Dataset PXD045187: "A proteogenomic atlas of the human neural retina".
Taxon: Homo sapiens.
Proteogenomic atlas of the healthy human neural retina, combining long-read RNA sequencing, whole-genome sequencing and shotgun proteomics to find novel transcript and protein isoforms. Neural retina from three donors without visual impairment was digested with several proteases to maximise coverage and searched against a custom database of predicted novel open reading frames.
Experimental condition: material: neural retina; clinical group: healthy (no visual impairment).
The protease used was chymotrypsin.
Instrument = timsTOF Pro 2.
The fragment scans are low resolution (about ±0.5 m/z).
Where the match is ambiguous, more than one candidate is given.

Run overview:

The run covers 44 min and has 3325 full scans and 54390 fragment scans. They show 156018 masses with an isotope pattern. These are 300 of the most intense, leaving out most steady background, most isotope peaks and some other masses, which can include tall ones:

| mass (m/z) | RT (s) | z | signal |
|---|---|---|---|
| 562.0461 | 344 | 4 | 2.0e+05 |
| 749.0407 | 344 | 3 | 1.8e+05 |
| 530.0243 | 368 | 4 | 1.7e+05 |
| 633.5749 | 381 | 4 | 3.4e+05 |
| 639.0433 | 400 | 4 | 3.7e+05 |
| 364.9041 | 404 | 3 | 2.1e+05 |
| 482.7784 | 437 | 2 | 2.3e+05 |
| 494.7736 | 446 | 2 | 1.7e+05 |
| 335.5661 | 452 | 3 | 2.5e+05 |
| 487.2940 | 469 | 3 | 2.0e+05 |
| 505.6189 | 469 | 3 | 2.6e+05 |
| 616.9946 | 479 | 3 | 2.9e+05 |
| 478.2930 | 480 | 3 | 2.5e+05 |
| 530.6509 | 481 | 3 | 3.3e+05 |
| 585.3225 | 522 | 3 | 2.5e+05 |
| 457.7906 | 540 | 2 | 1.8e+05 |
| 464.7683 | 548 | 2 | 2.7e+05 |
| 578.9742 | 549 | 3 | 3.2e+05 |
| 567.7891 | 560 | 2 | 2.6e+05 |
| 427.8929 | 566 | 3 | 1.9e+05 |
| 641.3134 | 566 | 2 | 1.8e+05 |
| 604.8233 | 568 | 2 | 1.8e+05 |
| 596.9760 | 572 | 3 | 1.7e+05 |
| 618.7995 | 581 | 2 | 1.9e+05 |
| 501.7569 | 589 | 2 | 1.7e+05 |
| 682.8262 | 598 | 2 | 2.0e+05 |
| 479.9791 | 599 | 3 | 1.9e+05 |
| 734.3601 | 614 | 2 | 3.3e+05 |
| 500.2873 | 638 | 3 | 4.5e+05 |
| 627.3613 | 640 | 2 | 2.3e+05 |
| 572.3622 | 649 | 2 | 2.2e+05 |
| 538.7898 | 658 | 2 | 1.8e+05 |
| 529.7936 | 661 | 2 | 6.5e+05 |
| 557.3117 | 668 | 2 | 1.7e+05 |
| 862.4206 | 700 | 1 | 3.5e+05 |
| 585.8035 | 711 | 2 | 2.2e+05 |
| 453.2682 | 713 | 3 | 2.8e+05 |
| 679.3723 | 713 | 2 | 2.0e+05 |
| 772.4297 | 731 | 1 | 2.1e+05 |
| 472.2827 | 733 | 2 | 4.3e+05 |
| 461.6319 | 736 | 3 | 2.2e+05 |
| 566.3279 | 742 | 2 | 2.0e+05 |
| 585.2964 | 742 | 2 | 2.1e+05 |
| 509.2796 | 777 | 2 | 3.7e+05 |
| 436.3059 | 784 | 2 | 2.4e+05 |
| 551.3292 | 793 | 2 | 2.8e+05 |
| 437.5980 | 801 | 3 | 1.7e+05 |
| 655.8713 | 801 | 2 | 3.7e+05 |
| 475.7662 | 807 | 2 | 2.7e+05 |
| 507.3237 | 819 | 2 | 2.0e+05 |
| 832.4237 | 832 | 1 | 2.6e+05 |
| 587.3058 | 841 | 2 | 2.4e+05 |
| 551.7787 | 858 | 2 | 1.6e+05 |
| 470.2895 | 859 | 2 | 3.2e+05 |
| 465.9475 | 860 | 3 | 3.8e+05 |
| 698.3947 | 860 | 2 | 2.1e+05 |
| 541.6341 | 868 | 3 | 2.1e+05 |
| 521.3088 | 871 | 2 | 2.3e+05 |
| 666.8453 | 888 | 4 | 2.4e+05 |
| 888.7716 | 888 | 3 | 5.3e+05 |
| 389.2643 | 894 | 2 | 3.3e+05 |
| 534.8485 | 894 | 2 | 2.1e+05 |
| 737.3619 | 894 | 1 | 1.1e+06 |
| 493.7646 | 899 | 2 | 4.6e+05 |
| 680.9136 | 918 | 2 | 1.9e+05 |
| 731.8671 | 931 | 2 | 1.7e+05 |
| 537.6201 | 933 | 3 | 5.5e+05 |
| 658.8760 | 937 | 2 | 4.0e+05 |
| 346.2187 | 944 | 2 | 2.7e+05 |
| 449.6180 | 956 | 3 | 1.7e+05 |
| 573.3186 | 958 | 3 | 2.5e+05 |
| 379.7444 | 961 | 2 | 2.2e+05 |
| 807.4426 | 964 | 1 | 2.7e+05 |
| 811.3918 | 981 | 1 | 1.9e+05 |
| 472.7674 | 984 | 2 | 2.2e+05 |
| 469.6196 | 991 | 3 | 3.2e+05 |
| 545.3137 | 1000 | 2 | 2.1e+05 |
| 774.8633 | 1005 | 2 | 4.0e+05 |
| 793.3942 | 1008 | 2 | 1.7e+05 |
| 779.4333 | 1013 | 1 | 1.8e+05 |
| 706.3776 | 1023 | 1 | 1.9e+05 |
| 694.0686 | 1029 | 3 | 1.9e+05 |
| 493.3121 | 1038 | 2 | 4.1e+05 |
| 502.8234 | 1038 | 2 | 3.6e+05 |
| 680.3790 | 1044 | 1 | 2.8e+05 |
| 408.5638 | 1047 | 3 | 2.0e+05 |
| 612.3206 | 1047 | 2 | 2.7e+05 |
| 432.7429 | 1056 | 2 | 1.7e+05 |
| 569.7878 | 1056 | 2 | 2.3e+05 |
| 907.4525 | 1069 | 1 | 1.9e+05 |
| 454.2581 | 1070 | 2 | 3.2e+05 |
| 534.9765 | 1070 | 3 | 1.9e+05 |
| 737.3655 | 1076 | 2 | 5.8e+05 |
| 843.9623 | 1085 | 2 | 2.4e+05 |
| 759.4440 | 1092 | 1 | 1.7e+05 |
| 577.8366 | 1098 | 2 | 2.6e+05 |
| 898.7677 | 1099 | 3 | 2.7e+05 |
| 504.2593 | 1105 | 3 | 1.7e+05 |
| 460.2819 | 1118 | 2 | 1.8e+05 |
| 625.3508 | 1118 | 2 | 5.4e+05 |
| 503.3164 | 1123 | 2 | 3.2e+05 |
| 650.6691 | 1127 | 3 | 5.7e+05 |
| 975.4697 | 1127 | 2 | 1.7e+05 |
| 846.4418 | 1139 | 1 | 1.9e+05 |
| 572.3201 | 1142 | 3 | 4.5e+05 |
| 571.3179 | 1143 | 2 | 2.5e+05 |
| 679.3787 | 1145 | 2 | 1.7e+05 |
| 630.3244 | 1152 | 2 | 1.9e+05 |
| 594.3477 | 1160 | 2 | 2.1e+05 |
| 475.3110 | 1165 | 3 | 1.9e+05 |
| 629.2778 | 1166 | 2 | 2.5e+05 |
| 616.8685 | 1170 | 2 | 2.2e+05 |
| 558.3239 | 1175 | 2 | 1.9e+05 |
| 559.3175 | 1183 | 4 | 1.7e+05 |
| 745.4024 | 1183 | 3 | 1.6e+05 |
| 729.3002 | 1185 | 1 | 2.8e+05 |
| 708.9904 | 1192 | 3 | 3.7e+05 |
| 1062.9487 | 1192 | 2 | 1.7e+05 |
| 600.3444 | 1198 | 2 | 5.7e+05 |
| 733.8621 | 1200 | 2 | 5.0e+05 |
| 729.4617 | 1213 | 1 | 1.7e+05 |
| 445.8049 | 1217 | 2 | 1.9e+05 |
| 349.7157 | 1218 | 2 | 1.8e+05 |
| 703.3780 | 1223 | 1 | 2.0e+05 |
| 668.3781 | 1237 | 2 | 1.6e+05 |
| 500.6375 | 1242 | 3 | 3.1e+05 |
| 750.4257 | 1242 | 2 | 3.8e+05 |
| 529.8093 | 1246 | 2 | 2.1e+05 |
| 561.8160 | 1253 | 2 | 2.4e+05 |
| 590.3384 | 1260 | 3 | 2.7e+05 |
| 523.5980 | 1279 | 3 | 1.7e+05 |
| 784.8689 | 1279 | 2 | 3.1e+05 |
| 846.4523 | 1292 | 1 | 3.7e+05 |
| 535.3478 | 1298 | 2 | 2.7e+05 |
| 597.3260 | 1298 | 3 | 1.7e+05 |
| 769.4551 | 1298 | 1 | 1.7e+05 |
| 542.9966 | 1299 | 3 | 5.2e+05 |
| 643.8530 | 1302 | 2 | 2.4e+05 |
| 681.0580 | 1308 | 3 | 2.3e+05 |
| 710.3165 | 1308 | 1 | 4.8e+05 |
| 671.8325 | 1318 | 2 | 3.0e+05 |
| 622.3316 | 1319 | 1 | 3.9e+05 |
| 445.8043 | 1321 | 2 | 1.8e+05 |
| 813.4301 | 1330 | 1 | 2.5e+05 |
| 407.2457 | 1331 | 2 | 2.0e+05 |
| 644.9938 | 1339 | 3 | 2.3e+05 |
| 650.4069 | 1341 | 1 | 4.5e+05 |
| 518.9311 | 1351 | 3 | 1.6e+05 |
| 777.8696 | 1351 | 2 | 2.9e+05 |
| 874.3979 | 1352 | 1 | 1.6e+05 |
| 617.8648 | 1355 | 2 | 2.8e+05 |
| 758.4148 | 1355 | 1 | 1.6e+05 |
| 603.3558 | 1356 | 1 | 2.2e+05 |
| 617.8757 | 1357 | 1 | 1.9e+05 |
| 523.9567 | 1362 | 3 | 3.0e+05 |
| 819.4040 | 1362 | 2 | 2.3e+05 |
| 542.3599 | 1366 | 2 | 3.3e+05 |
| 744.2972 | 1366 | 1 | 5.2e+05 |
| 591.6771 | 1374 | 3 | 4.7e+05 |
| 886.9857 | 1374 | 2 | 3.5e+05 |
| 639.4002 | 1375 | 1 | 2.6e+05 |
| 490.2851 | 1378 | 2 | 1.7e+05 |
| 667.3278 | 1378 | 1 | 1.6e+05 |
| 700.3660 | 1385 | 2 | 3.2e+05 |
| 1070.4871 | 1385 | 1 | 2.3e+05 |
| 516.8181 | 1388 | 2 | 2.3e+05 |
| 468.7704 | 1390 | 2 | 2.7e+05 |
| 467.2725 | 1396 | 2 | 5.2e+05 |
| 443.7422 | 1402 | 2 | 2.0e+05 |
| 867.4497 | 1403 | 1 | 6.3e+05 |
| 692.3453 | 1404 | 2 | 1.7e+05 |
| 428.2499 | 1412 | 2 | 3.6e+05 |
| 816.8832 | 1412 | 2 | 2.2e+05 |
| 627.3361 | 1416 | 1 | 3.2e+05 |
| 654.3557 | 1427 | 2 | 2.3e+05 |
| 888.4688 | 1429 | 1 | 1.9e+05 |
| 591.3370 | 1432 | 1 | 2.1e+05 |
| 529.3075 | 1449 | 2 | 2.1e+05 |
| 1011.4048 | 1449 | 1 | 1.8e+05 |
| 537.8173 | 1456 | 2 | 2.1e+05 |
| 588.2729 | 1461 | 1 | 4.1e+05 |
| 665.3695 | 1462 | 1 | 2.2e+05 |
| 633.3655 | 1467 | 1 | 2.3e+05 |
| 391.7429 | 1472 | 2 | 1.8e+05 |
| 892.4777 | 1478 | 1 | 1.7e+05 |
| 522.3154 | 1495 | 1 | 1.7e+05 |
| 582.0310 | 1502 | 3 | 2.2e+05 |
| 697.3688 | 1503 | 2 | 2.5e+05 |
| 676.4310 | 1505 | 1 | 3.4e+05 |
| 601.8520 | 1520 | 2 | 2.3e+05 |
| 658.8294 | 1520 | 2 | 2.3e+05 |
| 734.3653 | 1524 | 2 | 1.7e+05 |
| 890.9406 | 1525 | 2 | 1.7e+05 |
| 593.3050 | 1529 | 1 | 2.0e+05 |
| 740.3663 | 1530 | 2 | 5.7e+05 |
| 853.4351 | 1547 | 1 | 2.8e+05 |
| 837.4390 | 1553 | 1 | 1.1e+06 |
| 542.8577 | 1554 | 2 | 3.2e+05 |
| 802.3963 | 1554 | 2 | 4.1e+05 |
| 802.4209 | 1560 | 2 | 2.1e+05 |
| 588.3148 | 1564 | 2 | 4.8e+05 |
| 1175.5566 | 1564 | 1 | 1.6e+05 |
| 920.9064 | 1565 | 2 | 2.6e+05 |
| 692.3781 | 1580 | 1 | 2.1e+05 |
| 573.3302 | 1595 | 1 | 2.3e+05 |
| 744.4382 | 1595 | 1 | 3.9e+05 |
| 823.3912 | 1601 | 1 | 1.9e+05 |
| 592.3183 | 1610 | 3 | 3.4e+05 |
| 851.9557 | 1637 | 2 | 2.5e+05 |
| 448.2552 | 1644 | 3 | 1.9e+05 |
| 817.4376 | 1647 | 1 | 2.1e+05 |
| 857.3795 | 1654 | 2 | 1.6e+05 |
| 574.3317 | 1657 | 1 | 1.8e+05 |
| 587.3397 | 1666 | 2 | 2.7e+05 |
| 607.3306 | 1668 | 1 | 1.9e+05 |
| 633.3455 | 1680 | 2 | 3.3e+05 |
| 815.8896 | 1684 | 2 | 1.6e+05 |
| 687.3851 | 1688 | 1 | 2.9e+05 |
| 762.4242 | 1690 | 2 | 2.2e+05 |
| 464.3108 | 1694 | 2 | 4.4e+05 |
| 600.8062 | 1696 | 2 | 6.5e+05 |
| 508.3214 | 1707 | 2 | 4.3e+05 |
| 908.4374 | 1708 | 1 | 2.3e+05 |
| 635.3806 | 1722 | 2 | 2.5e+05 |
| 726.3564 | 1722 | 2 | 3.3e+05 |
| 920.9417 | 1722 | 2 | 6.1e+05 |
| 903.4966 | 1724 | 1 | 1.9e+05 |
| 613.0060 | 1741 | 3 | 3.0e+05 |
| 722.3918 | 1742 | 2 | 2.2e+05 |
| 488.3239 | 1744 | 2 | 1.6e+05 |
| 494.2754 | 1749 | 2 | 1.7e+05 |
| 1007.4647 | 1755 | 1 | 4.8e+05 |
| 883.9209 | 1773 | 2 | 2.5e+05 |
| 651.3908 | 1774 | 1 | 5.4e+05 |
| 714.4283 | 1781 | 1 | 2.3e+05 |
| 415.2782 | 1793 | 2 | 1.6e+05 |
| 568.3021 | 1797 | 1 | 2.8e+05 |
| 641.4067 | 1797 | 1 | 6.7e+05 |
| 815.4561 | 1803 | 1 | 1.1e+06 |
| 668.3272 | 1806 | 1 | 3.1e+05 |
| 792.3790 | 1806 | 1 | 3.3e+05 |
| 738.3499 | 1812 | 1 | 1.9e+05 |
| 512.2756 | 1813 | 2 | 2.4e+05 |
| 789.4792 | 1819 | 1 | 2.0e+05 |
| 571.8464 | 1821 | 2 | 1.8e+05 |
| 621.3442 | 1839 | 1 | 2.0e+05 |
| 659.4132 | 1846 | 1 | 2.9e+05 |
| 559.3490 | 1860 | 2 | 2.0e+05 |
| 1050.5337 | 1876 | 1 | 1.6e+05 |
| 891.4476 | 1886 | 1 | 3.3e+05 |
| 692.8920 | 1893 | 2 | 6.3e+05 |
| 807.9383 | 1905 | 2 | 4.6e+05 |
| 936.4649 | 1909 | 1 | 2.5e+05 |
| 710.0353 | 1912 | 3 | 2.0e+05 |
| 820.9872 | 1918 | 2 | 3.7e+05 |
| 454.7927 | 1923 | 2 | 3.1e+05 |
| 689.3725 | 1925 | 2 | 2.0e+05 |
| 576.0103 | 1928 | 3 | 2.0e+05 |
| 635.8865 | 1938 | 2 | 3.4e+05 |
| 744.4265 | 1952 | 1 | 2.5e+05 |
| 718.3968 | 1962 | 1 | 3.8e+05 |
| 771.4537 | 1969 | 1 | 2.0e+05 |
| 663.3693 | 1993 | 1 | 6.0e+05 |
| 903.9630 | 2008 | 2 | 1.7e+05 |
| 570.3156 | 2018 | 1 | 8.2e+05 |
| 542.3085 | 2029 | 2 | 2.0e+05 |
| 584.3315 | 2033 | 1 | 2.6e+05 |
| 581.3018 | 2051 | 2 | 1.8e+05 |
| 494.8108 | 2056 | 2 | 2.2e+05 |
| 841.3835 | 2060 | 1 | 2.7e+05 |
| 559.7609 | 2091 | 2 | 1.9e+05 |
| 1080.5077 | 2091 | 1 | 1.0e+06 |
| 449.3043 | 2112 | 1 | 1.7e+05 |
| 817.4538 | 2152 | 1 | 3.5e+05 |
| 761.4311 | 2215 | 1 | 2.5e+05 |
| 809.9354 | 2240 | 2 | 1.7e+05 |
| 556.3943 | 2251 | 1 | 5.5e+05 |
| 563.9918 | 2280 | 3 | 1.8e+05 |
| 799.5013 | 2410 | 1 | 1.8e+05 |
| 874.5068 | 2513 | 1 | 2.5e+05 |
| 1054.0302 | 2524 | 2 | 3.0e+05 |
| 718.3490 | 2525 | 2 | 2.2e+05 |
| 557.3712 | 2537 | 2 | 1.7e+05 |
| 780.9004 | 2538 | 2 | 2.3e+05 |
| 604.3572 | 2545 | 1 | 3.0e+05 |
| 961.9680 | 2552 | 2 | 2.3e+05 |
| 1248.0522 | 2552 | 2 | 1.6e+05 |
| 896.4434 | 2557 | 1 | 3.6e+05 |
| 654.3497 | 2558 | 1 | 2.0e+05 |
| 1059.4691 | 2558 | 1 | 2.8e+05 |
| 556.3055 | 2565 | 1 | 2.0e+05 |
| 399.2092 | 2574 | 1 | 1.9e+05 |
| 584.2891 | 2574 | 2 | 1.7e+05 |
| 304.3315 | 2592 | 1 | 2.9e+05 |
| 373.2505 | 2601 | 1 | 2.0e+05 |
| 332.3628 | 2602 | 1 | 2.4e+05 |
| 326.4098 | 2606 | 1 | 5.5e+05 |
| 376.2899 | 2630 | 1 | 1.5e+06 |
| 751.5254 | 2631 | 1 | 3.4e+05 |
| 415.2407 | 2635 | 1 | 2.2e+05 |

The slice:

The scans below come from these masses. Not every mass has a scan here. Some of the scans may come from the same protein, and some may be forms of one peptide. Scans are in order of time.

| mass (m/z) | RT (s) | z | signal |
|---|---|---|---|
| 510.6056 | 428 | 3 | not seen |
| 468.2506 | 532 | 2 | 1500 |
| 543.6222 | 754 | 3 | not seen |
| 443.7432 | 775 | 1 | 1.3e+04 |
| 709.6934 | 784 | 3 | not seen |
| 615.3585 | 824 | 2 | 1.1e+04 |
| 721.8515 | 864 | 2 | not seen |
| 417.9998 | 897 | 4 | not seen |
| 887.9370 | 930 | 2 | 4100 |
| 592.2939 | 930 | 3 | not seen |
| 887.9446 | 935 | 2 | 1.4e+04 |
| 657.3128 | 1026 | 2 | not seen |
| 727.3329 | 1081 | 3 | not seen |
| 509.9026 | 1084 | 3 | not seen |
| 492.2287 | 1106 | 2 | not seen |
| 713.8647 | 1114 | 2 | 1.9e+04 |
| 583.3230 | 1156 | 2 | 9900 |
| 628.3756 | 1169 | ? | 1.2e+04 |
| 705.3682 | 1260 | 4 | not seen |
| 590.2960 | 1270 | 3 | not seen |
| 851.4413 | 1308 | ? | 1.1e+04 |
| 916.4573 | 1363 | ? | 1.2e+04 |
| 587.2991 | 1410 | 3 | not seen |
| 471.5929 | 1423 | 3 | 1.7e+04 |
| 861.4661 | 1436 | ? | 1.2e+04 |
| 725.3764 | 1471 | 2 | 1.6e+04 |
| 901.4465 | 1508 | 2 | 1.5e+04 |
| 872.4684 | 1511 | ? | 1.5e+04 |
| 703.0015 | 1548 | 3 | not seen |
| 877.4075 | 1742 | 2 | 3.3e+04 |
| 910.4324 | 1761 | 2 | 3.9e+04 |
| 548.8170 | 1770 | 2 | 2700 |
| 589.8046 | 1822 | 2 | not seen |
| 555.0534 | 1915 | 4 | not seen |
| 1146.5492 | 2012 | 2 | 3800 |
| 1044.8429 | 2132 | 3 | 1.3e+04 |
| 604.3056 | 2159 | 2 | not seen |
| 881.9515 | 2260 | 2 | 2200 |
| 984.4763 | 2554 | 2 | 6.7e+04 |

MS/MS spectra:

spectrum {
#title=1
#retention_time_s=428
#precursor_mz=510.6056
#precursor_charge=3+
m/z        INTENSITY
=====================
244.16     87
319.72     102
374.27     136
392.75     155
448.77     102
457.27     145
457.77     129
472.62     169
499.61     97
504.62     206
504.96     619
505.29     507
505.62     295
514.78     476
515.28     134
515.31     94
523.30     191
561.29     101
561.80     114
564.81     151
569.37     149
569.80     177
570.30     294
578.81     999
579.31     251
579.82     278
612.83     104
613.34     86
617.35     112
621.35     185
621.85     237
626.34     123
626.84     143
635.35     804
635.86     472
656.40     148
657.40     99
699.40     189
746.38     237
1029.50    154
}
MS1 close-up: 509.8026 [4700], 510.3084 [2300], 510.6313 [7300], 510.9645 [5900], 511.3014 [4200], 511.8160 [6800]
Sequence: GRKLGGSQEDQIKN
Reliability: high, 99%
Interpreted peaks:
ion	m/z
y2-17	244.16
b7-18(2+)	319.72
y3	374.27
b8(2+)	392.75
b9(2+)	457.27
precursor-18(3+)	504.96
b10(2+)	514.78
b6	569.37
b11-18(2+)	569.80
b11(2+)	578.81
y5	617.35
b12-18(2+)	626.34
b12(2+)	635.35
b7	656.40
b13(2+)	699.40
y6	746.38

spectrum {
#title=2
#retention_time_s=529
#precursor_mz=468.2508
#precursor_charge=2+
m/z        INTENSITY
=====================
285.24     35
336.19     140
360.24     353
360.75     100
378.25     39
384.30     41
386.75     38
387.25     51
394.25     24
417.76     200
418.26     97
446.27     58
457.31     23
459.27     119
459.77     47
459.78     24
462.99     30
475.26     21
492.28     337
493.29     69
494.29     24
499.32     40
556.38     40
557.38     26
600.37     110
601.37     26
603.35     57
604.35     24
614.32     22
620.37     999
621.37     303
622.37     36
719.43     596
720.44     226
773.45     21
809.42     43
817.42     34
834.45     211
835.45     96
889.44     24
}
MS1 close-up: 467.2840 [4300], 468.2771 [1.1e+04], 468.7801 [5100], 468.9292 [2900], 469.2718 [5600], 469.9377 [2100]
Sequence: TDVKRPGY
Reliability: high, 99%
Interpreted peaks:
ion	m/z
y3	336.19
y6(2+)	360.24
y7(2+)	417.76
precursor-18(2+)	459.27
y4-17	475.26
y4	492.28
y4 isotope	493.29
b5	600.37
b5 isotope	601.37
y5-17	603.35
y5-17 isotope	604.35
y5	620.37
y5 isotope	621.37
y6	719.43
y6 isotope	720.44
y7-17	817.42
y7	834.45
y7 isotope	835.45

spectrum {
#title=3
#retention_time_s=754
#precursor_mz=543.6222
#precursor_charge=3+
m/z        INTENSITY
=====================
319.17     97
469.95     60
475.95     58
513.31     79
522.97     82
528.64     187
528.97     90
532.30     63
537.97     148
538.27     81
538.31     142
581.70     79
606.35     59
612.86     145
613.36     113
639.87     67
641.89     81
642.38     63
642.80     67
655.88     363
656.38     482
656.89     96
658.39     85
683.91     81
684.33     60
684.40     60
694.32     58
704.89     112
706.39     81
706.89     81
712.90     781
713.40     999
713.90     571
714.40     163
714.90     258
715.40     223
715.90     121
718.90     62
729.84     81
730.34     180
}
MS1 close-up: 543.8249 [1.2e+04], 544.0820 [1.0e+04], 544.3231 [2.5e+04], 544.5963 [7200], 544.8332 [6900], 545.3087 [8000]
Sequence: no peptide assigned

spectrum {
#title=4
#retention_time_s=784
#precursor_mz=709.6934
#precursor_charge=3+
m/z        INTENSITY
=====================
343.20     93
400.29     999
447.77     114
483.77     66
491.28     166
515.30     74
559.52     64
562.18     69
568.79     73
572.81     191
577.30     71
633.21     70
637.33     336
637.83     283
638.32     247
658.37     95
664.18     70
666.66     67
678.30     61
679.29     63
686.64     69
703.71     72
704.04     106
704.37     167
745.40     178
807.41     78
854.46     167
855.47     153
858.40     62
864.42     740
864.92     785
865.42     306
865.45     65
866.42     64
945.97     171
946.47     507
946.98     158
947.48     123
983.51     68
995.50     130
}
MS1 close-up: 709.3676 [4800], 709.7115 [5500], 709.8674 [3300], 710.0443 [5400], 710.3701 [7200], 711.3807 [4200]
Sequence: HVANTDKKSYEPLEDPGVK
Reliability: high, 99%
Interpreted peaks:
ion	m/z
y4	400.29
b8(2+)	447.77
b9(2+)	491.28
y5	515.30
b10(2+)	572.81
b11(2+)	637.33
precursor-18(3+)	704.04
y13(2+)	745.40
y8	854.46
b15(2+)	864.42
y17(2+)	946.47
y9	983.51
y18(2+)	995.50

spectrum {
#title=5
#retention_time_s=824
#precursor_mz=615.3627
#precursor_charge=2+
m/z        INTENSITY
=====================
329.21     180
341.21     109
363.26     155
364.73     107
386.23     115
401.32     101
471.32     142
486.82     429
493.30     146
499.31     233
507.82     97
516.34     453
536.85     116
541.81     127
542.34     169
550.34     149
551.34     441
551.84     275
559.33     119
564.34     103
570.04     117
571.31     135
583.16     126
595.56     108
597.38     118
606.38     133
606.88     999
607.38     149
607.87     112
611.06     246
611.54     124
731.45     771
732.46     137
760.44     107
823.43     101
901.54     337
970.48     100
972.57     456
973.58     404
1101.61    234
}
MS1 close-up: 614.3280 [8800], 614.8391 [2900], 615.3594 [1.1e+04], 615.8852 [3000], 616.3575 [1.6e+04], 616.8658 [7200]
Sequence: KEAGISKDRIL
Reliability: high, 99%
Interpreted peaks:
ion	m/z
b3	329.21
b4	386.23
y3	401.32
a5	471.32
y9(2+)	486.82
b9(2+)	493.30
b5	499.31
y4	516.34
y10(2+)	551.34
precursor-18(2+)	606.38
y6	731.45
y6 isotope	732.46
y8	901.54
y9	972.57
y10	1101.61

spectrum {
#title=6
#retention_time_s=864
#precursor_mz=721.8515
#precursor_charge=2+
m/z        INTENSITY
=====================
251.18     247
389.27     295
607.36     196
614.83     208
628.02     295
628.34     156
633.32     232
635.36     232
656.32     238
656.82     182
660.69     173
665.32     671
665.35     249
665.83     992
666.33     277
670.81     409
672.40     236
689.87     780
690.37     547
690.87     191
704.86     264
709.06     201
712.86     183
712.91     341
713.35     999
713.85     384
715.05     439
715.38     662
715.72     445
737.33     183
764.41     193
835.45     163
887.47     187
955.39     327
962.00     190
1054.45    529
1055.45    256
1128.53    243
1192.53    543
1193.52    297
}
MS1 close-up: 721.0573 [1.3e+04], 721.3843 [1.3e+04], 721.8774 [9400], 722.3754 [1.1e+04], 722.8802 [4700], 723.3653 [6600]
Sequence: LHNEDQM[Oxidation]AVEKL
Reliability: high, 99%
Interpreted peaks:
ion	m/z
b2	251.18
y3	389.27
b11(2+) or y11-18(2+)	656.32
y11(2+)	665.32
precursor-18(2+)	712.91
b6	737.33
b8	955.39
b9	1054.45
b9 isotope	1055.45
y10	1192.53
y10 isotope	1193.52

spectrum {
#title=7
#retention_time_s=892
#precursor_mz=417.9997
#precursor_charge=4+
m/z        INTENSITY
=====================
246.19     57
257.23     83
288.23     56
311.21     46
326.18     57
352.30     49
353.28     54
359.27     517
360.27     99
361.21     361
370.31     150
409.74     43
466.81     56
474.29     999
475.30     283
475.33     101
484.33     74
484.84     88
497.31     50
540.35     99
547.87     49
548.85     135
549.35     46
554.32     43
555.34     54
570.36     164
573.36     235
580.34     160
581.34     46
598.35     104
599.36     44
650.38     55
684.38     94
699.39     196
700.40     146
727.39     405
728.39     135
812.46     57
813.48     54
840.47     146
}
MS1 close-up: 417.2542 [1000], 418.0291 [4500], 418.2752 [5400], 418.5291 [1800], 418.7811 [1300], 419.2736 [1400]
Sequence: KKIPGRVSTEVDARL
Reliability: high, 99%
Interpreted peaks:
ion	m/z
b2	257.23
y2	288.23
b3-18	352.30
b3-17	353.28
y3	359.27
y3 isotope	360.27
b3	370.31
y4	474.29
y4 isotope	475.30
b9(2+)	484.33
b10(2+)	548.85
y5-18	555.34
y5	573.36
b11(2+)	598.35
y12(2+)	650.38
y6-18	684.38

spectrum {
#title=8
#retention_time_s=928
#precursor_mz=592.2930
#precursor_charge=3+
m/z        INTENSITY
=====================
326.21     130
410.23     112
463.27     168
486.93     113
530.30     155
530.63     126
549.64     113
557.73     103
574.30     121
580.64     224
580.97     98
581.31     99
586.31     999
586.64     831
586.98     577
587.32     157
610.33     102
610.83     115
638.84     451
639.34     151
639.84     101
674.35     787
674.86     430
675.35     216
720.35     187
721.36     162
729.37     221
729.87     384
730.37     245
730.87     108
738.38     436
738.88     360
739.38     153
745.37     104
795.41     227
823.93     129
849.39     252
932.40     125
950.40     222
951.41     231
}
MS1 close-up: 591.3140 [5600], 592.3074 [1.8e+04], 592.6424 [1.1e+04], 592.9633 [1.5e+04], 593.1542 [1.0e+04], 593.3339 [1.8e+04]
Sequence: EGIQAGKELEEQHGIH
Reliability: high, 99%
Interpreted peaks:
ion	m/z
y3	326.21
b4-18	410.23
y4	463.27
y14(3+)	530.63
y15(3+)	549.64
y5-17	574.30
precursor-18(3+)	586.31
y10(2+)	610.33
y11(2+)	638.84
y12(2+)	674.35
y6	720.35
y13(2+)	738.38
y14(2+) or b8-18	795.41
y7	849.39

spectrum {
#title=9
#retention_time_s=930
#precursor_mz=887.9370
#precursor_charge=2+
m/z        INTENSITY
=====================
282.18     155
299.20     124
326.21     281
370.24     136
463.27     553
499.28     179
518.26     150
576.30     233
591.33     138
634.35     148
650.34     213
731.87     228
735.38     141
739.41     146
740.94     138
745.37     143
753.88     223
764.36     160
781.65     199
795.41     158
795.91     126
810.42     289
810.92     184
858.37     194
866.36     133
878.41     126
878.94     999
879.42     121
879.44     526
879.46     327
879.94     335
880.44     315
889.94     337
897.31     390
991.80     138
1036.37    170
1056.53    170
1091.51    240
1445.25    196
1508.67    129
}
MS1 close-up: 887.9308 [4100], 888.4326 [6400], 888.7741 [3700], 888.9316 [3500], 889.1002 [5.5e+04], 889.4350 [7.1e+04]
Sequence: EGIQAGKELEEQHGIH
Reliability: high, 99%
Interpreted peaks:
ion	m/z
b3-18	282.18
y3	326.21
y4	463.27
b5	499.28
y5	591.33
b14(2+)	753.88
b8-18	795.41
b15(2+)	810.42
precursor-18(2+)	878.94
y9	1091.51

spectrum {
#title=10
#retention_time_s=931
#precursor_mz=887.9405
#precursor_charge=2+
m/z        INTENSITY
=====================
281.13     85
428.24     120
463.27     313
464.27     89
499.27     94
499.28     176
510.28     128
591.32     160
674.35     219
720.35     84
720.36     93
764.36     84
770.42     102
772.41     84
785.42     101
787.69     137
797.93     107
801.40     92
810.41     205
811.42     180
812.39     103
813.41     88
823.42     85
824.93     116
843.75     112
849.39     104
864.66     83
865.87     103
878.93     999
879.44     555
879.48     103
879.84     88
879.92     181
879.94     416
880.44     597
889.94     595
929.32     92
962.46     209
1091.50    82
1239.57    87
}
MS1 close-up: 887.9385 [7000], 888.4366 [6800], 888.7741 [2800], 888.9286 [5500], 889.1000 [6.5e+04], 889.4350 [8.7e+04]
The same precursor as scan 9 and at about the same time. The peaks in common include scan 9's b5, b15(2+), y4, y5 and y9.
Sequence: EGIQAGKELEEQHGIH
Reliability: high, 99%
Interpreted peaks:
ion	m/z
b4	428.24
y4	463.27
y4 isotope	464.27
b5	499.28
y5	591.32
y12(2+)	674.35
y6	720.36
a8	785.42
b15(2+)	810.41
y15(2+)	823.42
y7	849.39
precursor-18(2+)	878.93
y8	962.46
y9	1091.50

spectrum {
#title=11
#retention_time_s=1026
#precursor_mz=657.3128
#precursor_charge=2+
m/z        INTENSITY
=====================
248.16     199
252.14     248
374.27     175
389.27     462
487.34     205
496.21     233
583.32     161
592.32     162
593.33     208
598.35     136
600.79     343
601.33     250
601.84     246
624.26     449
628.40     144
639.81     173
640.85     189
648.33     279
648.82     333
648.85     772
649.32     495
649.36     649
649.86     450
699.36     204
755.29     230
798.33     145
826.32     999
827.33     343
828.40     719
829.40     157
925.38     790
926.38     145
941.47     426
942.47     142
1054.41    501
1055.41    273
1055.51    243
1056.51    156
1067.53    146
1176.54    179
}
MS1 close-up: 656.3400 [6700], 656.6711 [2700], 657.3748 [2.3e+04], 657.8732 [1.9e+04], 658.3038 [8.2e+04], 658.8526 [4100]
Relative to scan 6, the neutral mass is about 129.08 Da lighter. Recurring here: scan 6's y3. Shifted by that mass: that scan's b8 to 826.32 (b7 here), b9 to 925.38 (b8 here).
Sequence: HNEDQMAVEKL
Reliability: high, 99%
Interpreted peaks:
ion	m/z
b2	252.14
y3	389.27
b4	496.21
b5	624.26
precursor-18(2+)	648.33
b6	755.29
a7	798.33
b7	826.32
b7 isotope	827.33
b8	925.38
b8 isotope	926.38
b9	1054.41
b9 isotope	1055.41
y10	1176.54

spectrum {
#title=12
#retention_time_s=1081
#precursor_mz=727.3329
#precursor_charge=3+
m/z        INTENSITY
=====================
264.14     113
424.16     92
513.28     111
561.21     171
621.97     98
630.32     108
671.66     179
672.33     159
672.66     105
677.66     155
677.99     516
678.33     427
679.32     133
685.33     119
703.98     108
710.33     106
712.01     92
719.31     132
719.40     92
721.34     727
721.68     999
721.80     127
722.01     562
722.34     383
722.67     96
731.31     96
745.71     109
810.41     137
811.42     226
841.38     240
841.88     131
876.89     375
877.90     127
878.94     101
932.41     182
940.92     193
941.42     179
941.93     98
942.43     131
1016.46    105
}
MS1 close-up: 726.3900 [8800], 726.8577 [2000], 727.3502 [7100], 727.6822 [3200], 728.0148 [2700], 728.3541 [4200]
Compared with scan 8, the neutral mass is about 405.12 Da heavier. Shifted by that mass, divided by the ion's charge: scan 8's y3 to 731.31 (y6 here), y11(2+) to 841.38 (y14(2+) here), y12(2+) to 876.89 (y15(2+) here), y13(2+) to 940.92 (y16(2+) here).
Sequence: EGIQAGKELEEQHGIHC[Carbamidomethyl]NM
Reliability: fairly high, 90%
Interpreted peaks:
ion	m/z
y2	264.14
y3	424.16
y4	561.21
b18(3+)	677.99
precursor-18(3+)	721.68
y6	731.31
b15(2+)	810.41
y14(2+)	841.38
y15(2+)	876.89
y16(2+)	940.92
b18(2+)	1016.46

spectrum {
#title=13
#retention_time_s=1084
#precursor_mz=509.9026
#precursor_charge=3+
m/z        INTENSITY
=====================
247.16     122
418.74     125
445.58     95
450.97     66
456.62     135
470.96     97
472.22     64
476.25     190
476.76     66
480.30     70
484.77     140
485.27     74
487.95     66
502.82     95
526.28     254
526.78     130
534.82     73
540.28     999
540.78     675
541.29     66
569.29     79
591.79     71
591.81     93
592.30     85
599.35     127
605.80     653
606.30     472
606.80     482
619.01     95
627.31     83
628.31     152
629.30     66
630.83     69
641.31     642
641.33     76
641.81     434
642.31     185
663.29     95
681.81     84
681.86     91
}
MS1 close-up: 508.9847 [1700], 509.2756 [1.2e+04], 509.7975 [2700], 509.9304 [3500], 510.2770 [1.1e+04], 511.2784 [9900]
Sequence: RWLHNEDQMAVE
Reliability: high, 99%
Interpreted peaks:
ion	m/z
y2	247.16
b6(2+)	418.74
b7(2+)	476.25
b8(2+)	540.28
b9(2+)	605.80
b10(2+)	641.31
b11-18(2+)	681.86

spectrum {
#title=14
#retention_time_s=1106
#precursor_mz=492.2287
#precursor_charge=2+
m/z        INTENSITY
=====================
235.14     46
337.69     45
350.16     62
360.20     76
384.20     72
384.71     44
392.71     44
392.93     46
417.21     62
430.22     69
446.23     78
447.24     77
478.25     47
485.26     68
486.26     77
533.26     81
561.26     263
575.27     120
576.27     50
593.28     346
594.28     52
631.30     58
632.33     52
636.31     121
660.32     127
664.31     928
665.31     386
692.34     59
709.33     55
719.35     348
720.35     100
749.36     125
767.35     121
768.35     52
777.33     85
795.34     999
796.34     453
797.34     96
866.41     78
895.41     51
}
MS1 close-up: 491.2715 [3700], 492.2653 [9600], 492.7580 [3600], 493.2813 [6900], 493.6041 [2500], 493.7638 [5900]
Sequence: SFDKDAMVA
Reliability: high, 99%
Interpreted peaks:
ion	m/z
b2	235.14
b3	350.16
b4	478.25
b5-18	575.27
b5	593.28
b5 isotope	594.28
a6	636.31
b6	664.31
b6 isotope	665.31
y7	749.36
a7	767.35
b7-18	777.33
b7	795.34
b7 isotope	796.34
a8	866.41

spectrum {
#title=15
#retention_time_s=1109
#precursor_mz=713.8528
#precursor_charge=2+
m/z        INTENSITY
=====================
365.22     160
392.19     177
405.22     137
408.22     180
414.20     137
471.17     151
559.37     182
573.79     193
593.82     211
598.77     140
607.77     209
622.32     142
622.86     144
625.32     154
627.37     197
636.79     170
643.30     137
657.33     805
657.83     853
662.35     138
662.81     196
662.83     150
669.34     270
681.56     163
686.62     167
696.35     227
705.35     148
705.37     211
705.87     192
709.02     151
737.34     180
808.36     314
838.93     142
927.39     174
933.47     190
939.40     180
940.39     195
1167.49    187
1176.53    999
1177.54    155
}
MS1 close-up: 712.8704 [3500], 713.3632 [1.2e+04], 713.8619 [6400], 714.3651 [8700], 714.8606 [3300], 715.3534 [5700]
Against scan 6, this peptide measures about 16.00 Da lighter. Recurring here: scan 6's b6. Moved by the same mass, divided by the ion's charge: that scan's b8 to 939.40, y10 to 1176.53, y11(2+) to 657.33.
Sequence: LHNEDQMAVEKL
Reliability: high, 99%
Interpreted peaks:
ion	m/z
b3	365.22
y5	559.37
y11(2+)	657.33
b6	737.34
y8	933.47
b8	939.40
b10	1167.49
y10	1176.53
y10 isotope	1177.54

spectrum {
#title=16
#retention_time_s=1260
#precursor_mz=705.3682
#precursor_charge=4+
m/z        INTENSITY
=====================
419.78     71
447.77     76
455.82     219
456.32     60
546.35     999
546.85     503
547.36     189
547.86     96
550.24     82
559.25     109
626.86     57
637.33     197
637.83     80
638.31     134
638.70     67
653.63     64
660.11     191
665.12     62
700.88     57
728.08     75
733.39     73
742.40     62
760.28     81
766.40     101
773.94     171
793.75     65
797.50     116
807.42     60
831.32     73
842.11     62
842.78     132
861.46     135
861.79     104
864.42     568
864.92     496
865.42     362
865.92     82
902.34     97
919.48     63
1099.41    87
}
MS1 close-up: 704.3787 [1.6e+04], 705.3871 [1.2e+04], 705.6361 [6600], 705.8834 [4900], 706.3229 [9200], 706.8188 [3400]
Against scan 4, this peptide measures about 691.39 Da heavier. Recurring here: that scan's b8(2+), b11(2+) and b15(2+).
Sequence: HVANTDKKSYEPLEDPGVKSVTKIY
Reliability: fairly high, 90%
Interpreted peaks:
ion	m/z
y7(2+)	419.78
b8(2+)	447.77
y10(2+)	546.35
y15(3+)	559.25
b11(2+)	637.33
precursor-18(4+)	700.88
y19(3+)	728.08
b13-18(2+)	733.39
b13(2+)	742.40
b7	766.40
y23(3+)	861.79
b15(2+)	864.42

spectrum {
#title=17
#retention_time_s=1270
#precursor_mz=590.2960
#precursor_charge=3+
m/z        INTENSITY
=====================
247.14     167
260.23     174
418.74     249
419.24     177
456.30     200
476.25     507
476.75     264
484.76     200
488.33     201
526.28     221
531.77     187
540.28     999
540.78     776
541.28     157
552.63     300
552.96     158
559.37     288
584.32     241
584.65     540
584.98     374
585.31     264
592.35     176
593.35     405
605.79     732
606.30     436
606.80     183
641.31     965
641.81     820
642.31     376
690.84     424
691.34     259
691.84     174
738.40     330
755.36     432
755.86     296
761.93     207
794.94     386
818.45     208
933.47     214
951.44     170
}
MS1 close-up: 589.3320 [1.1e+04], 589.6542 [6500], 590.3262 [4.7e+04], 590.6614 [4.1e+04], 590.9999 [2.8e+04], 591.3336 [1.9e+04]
Against scan 13, the neutral mass is about 241.18 Da heavier. Shared peaks include scan 13's b6(2+), b7(2+), b8(2+), b9(2+) and b10(2+). Shifted by that mass: that scan's y2 to 488.33 (y4 here).
Sequence: RWLHNEDQMAVEKL
Reliability: high, 99%
Interpreted peaks:
ion	m/z
y2	260.23
b6(2+)	418.74
b3	456.30
b7(2+)	476.25
y4	488.33
b8(2+)	540.28
y5	559.37
precursor-18(3+)	584.65
b4	593.35
b9(2+)	605.79
b10(2+)	641.31
b11(2+)	690.84
b12(2+)	755.36
y7 or b6-18	818.45
y8	933.47
b7	951.44

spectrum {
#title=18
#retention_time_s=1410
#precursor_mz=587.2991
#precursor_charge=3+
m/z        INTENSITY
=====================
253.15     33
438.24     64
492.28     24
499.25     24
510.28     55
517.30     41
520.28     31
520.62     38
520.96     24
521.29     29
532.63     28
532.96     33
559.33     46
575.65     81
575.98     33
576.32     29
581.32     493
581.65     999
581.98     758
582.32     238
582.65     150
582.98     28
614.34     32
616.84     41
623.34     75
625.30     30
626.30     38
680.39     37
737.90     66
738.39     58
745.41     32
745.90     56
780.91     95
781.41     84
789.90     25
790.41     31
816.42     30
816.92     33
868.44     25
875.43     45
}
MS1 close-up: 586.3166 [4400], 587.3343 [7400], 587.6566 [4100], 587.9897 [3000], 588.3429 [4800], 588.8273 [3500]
Sequence: QASDLEKIHLDEKSF
Reliability: high, 99%
Interpreted peaks:
ion	m/z
y2	253.15
y7(2+)	438.24
y4	510.28
precursor-18(3+)	581.65
y10(2+)	623.34
y5	625.30
y6	738.39
y13(2+)	780.91
y14(2+)	816.42
b8-17	868.44
y7	875.43

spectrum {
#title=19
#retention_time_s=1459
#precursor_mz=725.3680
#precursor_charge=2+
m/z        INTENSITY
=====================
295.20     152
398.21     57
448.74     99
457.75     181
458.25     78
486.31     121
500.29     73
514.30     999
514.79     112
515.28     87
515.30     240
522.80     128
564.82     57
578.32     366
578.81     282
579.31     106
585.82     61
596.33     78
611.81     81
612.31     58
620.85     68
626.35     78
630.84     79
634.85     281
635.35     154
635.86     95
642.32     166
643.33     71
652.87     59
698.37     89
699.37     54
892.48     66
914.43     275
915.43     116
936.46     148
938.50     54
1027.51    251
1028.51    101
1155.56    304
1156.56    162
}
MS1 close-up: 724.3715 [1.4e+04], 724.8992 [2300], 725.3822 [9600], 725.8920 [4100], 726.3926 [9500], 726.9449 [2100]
Sequence: SRGNVPSSELQIY
Reliability: high, 99%
Interpreted peaks:
ion	m/z
y2	295.20
b4-17	398.21
b9(2+)	457.75
a5	486.31
b5	514.30
b11(2+)	578.32
b12(2+)	634.85
b7	698.37
b9	914.43
b9 isotope	915.43
y8	936.46
b10	1027.51
b10 isotope	1028.51
b11	1155.56
b11 isotope	1156.56

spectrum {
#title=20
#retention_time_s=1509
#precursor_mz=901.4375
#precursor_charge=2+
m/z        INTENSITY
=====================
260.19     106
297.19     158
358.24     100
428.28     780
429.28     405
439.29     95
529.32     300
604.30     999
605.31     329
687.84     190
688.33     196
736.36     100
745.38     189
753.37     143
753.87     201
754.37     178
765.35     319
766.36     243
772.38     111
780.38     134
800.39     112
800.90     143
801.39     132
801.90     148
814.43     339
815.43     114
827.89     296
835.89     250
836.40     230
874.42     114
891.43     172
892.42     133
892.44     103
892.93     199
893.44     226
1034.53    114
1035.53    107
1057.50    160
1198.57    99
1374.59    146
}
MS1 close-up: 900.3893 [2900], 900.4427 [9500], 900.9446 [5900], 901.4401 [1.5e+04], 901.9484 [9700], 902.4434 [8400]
Sequence: RFDGQPINETDTPAQL
Reliability: high, 99%
Interpreted peaks:
ion	m/z
y2	260.19
y4	428.28
y5	529.32
b5	604.30
b5 isotope	605.31
b12(2+)	687.84
b13(2+)	736.36
y7	745.38
b7	814.43
b7 isotope	815.43
b15(2+)	835.89
y8	874.42
b9	1057.50
y11	1198.57
b12	1374.59

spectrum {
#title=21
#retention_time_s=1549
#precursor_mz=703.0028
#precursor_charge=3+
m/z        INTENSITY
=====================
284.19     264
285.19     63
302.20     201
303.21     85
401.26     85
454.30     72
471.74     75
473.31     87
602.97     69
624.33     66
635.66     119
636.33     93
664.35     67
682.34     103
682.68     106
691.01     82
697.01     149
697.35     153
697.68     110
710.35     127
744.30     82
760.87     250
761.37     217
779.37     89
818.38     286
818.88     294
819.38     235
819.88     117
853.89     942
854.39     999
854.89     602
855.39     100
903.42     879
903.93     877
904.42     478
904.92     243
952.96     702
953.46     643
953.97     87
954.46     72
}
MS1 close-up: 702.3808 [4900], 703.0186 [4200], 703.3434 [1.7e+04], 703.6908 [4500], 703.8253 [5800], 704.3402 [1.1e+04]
Sequence: TTVVADTGDFHAIDEYKPQ
Reliability: high, 99%
Interpreted peaks:
ion	m/z
b3-18	284.19
b3	302.20
b4	401.26
b5-18	454.30
y16(3+)	602.97
y10(2+)	624.33
y5	664.35
precursor-18(3+)	697.35
y12(2+)	710.35
y13(2+)	760.87
y6	779.37
y14(2+)	818.38
y15(2+)	853.89
y16(2+)	903.42
y17(2+)	952.96

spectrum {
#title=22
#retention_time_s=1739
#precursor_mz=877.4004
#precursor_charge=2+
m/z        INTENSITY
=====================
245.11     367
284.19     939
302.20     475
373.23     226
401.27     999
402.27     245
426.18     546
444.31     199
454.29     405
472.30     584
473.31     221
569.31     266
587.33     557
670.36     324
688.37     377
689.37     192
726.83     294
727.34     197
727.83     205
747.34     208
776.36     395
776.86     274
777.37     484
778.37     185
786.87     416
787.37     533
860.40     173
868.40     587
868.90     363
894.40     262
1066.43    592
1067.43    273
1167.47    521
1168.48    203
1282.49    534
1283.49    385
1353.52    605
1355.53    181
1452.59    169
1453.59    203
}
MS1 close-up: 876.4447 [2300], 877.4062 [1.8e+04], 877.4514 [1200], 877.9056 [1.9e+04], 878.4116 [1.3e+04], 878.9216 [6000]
Against scan 21, the neutral mass is about 353.20 Da lighter. Recurring here: scan 21's b3 and b4. Shifted by that mass, divided by the ion's charge: that scan's y6 to 426.18 (y3 here), y16(2+) to 726.83 (y13(2+) here), y17(2+) to 776.36 (y14(2+) here).
Sequence: TTVVADTGDFHAIDEY
Reliability: high, 99%
Interpreted peaks:
ion	m/z
b3-18	284.19
b3	302.20
a4	373.23
b4	401.27
b4 isotope	402.27
y3	426.18
a5	444.31
b5-18	454.29
b5	472.30
b5 isotope	473.31
b6-18	569.31
b6	587.33
b7-18	670.36
b7	688.37
b7 isotope	689.37
y13(2+)	726.83
b8-18	727.34
y6	747.34
y14(2+)	776.36
b15(2+)	786.87
b9	860.40
precursor-18(2+)	868.40
y7	894.40
y9	1066.43
y9 isotope	1067.43
y10	1167.47
y10 isotope	1168.48
y11	1282.49
y11 isotope	1283.49
y12	1353.52
y13	1452.59

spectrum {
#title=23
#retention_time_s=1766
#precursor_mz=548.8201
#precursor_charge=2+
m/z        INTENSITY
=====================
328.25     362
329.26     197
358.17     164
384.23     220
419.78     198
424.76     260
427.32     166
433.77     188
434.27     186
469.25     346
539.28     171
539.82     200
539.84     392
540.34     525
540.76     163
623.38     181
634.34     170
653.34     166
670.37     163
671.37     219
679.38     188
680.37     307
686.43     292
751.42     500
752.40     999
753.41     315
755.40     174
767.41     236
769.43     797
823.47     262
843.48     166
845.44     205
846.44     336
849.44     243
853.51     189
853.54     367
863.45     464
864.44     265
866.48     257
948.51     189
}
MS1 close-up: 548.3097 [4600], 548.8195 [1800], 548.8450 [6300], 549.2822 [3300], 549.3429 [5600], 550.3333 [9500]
Sequence: QDNAKLVPVL
Reliability: high, 99%
Interpreted peaks:
ion	m/z
y3	328.25
b3	358.17
y4	427.32
b8(2+)	433.77
b5-18	539.28
precursor-18(2+)	539.84
y5	540.34
b6-17	653.34
b6	670.37
b7-18	751.42
b7-17	752.40
b7-17 isotope	753.41
b7	769.43
b8-17	849.44
y8	853.54
b8	866.48
b9-17	948.51

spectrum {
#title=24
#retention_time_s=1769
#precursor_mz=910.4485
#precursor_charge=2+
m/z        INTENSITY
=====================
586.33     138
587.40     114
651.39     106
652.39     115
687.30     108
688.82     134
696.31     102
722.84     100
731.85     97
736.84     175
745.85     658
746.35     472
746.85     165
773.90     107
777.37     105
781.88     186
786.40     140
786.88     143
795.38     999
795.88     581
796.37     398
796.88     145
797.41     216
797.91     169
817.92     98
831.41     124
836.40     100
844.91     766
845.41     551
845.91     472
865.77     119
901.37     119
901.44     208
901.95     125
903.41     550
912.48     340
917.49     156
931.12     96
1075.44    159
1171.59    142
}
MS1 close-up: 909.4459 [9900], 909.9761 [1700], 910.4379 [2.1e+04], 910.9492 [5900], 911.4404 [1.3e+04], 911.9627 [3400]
Sequence: SKSQDDEIGDGTTGVVVL
Reliability: fairly high, 90%
Interpreted peaks:
ion	m/z
y6	587.40
b15(2+)	745.85
b16(2+)	795.38
b17(2+)	844.91
precursor-18(2+)	901.44
b8	903.41
y10	917.49
b10	1075.44

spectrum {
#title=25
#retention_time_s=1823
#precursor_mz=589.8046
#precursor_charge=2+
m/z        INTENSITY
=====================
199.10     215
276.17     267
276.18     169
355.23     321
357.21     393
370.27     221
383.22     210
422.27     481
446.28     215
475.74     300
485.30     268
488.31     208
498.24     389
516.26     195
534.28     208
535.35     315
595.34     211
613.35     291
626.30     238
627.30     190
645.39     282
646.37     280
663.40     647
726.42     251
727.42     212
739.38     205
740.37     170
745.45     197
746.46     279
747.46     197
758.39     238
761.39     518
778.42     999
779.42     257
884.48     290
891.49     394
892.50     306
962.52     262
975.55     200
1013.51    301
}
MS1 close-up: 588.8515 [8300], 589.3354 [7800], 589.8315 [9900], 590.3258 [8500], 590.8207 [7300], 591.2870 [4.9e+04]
Sequence: ESALDQLKQF
Reliability: high, 99%
Interpreted peaks:
ion	m/z
b2-18	199.10
y2-18	276.17
b4-18	383.22
y3	422.27
y7(2+)	446.28
b5-18	498.24
b5	516.26
y4	535.35
b6-18	626.30
y5-18	645.39
y5	663.40
b7-18	739.38
y6-17	761.39
y6	778.42
y6 isotope	779.42
y7	891.49
y8	962.52
b9	1013.51

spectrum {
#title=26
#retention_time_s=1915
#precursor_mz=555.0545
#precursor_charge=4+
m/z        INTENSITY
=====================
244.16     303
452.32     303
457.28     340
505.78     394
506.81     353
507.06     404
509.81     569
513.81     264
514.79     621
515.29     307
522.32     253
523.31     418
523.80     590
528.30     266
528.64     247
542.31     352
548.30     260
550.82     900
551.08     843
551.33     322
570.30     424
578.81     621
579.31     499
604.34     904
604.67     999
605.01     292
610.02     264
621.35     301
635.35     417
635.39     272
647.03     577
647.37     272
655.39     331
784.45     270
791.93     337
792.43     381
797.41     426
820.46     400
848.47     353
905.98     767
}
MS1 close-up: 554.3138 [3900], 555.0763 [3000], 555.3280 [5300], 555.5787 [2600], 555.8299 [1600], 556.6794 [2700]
Relative to scan 1, this peptide measures about 687.39 Da heavier. Shared peaks include that scan's b9(2+), b10(2+) and b11(2+).
Sequence: GRKLGGSQEDQIKNAIDKLF
Reliability: high, 99%
Interpreted peaks:
ion	m/z
b9(2+)	457.28
b10(2+)	514.79
y4	522.32
b15(3+)	528.30
precursor-18(4+)	550.82
b11(2+)	578.81
y5	635.35
b18(3+)	647.37
b8	784.45
b15(2+)	791.93
y7	820.46
b16(2+)	848.47
b17(2+)	905.98

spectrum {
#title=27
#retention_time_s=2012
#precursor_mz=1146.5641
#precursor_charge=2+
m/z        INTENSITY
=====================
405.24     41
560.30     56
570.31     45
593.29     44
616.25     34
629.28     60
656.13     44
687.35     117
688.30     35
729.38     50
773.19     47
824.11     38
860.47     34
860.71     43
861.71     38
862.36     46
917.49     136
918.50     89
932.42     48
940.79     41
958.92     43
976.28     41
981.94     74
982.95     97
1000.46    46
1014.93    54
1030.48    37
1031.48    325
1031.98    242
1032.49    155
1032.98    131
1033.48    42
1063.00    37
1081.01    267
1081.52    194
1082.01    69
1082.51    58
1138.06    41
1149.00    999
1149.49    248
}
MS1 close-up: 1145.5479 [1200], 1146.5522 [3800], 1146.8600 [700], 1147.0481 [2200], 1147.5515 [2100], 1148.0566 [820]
Sequence: MVELSKSQDDEIGDGTTGVVVL
Reliability: fairly high, 90%
Interpreted peaks:
ion	m/z
b5	560.30
y9	860.47
y10	917.49
y10 isotope	918.50
b9-18	1000.46
y11	1030.48
y20(2+) or b20(2+)	1031.48
y21(2+) or b21(2+)	1081.01

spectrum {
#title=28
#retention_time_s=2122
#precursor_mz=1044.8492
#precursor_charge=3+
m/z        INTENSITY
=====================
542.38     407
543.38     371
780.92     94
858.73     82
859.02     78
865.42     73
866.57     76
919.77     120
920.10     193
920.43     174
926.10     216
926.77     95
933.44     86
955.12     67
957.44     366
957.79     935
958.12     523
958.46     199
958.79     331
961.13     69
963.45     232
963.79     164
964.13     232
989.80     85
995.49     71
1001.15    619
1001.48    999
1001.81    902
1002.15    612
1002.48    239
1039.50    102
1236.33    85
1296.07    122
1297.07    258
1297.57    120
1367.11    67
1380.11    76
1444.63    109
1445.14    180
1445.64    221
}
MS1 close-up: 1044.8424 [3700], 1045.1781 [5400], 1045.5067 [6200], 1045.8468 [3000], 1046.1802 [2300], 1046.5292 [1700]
Sequence: TTVVADTGDFHAIDEYKPQDATTNPSLIL
Reliability: low, 60%
Interpreted peaks:
ion	m/z
y5	542.38
y14(2+)	780.92
b26(3+)	926.10
b27(3+)	963.79
b28(3+)	1001.48
b24(2+)	1296.07
y25(2+)	1367.11
b27(2+)	1445.14

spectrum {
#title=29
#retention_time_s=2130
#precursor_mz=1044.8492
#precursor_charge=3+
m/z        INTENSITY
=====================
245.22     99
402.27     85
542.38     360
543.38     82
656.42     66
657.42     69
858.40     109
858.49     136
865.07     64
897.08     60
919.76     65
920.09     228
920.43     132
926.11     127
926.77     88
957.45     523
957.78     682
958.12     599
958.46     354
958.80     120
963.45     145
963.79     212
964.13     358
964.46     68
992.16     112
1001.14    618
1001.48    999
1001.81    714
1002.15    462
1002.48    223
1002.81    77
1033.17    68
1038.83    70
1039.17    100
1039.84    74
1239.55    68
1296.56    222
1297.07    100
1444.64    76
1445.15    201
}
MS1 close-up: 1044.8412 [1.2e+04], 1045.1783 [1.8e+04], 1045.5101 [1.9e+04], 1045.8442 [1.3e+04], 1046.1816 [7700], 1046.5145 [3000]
Sequence: TTVVADTGDFHAIDEYKPQDATTNPSLIL
Reliability: low, 60%
Interpreted peaks:
ion	m/z
y2	245.22
y5	542.38
y5 isotope	543.38
y6	656.42
y8	858.49
b25(3+)	897.08
b26(3+)	926.11
b27(3+)	963.79
b28(3+)	1001.48
precursor-18(3+)	1039.17
b23(2+)	1239.55
b24(2+)	1296.56
b27(2+)	1445.15

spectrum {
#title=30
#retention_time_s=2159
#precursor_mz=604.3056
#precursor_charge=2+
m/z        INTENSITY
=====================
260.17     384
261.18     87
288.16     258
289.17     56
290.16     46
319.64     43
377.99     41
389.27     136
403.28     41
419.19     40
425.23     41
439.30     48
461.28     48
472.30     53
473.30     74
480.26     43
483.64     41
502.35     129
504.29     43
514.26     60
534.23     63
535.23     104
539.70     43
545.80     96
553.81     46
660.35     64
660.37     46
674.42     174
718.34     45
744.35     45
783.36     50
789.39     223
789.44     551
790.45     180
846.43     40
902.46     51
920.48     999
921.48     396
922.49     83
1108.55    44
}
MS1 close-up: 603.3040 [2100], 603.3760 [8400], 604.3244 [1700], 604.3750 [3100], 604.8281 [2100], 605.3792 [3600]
Sequence: TWMDATLKEL
Reliability: high, 99%
Interpreted peaks:
ion	m/z
a2	260.17
y2	261.18
b2	288.16
y3	389.27
b3	419.19
y4	502.35
b4	534.23
y9(2+)	553.81
y6	674.42
y7	789.44
y7 isotope	790.45
y8-18	902.46
y8	920.48
y8 isotope	921.48

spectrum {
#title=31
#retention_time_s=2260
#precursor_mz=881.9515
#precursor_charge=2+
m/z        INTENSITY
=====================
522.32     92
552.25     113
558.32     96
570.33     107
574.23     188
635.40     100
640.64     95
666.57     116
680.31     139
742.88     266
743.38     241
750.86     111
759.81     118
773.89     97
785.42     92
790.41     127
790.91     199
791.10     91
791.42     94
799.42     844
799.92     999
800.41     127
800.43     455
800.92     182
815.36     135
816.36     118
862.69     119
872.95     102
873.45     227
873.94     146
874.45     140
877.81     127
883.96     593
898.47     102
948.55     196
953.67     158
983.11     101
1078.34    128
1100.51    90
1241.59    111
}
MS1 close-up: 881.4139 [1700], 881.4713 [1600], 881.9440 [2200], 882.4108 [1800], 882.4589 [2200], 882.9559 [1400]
Sequence: GGSQEDQIKNAIDKLF
Reliability: fairly high, 90%
Interpreted peaks:
ion	m/z
y4	522.32
b6	574.23
y5	635.40
b15(2+)	799.42
b8	815.36
precursor-18(2+)	872.95
y8	948.55
b12	1241.59

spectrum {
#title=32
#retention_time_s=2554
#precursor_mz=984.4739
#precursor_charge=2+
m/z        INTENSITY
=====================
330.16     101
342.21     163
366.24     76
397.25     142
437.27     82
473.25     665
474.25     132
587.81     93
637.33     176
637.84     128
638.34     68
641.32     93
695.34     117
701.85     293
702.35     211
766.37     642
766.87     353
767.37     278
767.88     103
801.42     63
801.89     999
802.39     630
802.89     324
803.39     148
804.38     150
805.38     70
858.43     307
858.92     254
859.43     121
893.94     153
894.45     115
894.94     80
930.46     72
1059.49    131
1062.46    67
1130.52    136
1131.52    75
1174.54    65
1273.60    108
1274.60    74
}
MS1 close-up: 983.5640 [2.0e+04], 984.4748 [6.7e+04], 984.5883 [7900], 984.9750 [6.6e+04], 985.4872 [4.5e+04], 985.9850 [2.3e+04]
Sequence: AAAQMPAYQELVEEAIAY
Reliability: fairly high, 90%
Interpreted peaks:
ion	m/z
b4	342.21
y3	366.24
y4	437.27
b5	473.25
b5 isotope	474.25
b7	641.32
y6	695.34
b8	804.38
b8 isotope	805.38
b11	1174.54
b12	1273.60
b12 isotope	1274.60

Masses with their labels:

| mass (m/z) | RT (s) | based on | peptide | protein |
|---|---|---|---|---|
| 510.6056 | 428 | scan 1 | GRKLGGSQEDQIKN | TALDO1 |
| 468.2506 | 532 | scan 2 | TDVKRPGY | SAP18 |
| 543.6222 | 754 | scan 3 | unknown | - |
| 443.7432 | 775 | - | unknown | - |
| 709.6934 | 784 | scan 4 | HVANTDKKSYEPLEDPGVK | TALDO1 |
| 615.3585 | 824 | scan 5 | KEAGISKDRIL | TALDO1 |
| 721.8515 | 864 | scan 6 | LHNEDQM[Oxidation]AVEKL | TALDO1 |
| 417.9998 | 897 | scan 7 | KKIPGRVSTEVDARL | TALDO1 |
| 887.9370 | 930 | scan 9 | EGIQAGKELEEQHGIH | TALDO1 |
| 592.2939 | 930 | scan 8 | EGIQAGKELEEQHGIH | TALDO1 |
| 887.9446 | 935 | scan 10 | EGIQAGKELEEQHGIH | TALDO1 |
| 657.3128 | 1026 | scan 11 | HNEDQMAVEKL | TALDO1 |
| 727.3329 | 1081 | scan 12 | EGIQAGKELEEQHGIHC[Carbamidomethyl]NM | TALDO1 |
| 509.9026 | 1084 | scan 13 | RWLHNEDQMAVE | TALDO1 |
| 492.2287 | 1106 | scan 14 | SFDKDAMVA | TALDO1 |
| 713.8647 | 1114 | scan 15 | LHNEDQMAVEKL | TALDO1 |
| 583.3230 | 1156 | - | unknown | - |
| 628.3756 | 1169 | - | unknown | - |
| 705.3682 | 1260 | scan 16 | HVANTDKKSYEPLEDPGVKSVTKIY | TALDO1 |
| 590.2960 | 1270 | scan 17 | RWLHNEDQMAVEKL | TALDO1 |
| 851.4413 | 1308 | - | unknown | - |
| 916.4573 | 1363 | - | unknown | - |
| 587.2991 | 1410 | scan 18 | QASDLEKIHLDEKSF | TALDO1 |
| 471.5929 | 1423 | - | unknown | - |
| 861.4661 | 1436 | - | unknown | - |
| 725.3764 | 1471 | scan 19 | SRGNVPSSELQIY | SAP18 |
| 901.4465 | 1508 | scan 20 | RFDGQPINETDTPAQL | SUMO2 (or a close relative) |
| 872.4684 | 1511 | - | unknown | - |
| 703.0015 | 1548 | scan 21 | TTVVADTGDFHAIDEYKPQ | TALDO1 |
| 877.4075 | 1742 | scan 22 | TTVVADTGDFHAIDEY | TALDO1 |
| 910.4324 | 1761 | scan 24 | SKSQDDEIGDGTTGVVVL | CCT5 |
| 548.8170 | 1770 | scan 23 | QDNAKLVPVL | TALDO1 |
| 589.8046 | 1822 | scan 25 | ESALDQLKQF | TALDO1 |
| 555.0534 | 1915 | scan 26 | GRKLGGSQEDQIKNAIDKLF | TALDO1 |
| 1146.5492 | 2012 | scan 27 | MVELSKSQDDEIGDGTTGVVVL | CCT5 |
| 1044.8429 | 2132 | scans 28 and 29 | TTVVADTGDFHAIDEYKPQDATTNPSLIL (uncertain) | TALDO1, if the peptide is right |
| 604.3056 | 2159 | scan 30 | TWMDATLKEL | SAP18 |
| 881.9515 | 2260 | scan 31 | GGSQEDQIKNAIDKLF | TALDO1 |
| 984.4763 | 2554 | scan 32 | AAAQMPAYQELVEEAIAY | TALDO1 |

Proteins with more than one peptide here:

- Scans 1, 4, 5, 6, 7, 8, 9, 10, 11, 12, 13, 14, 15, 16, 17, 18, 21, 22, 23, 25, 26, 31 and 32: 20 peptides of Transaldolase (TALDO1, P37837). These scans cover residues 12-40, 51-88, 97-120, 130-140, 148-166, 197-221, 265-274 and 280-308 of its 337 residues. Scans 28 and 29 may belong here too.
- Scans 2, 19 and 30: 3 peptides of Histone deacetylase complex subunit SAP18 (SAP18, O00422). These scans cover residues 47-69 and 94-101 of its 153 residues.
- Scans 24 and 27: 2 peptides of T-complex protein 1 subunit epsilon (CCT5, P48643). These scans cover residues 91-112 of its 541 residues.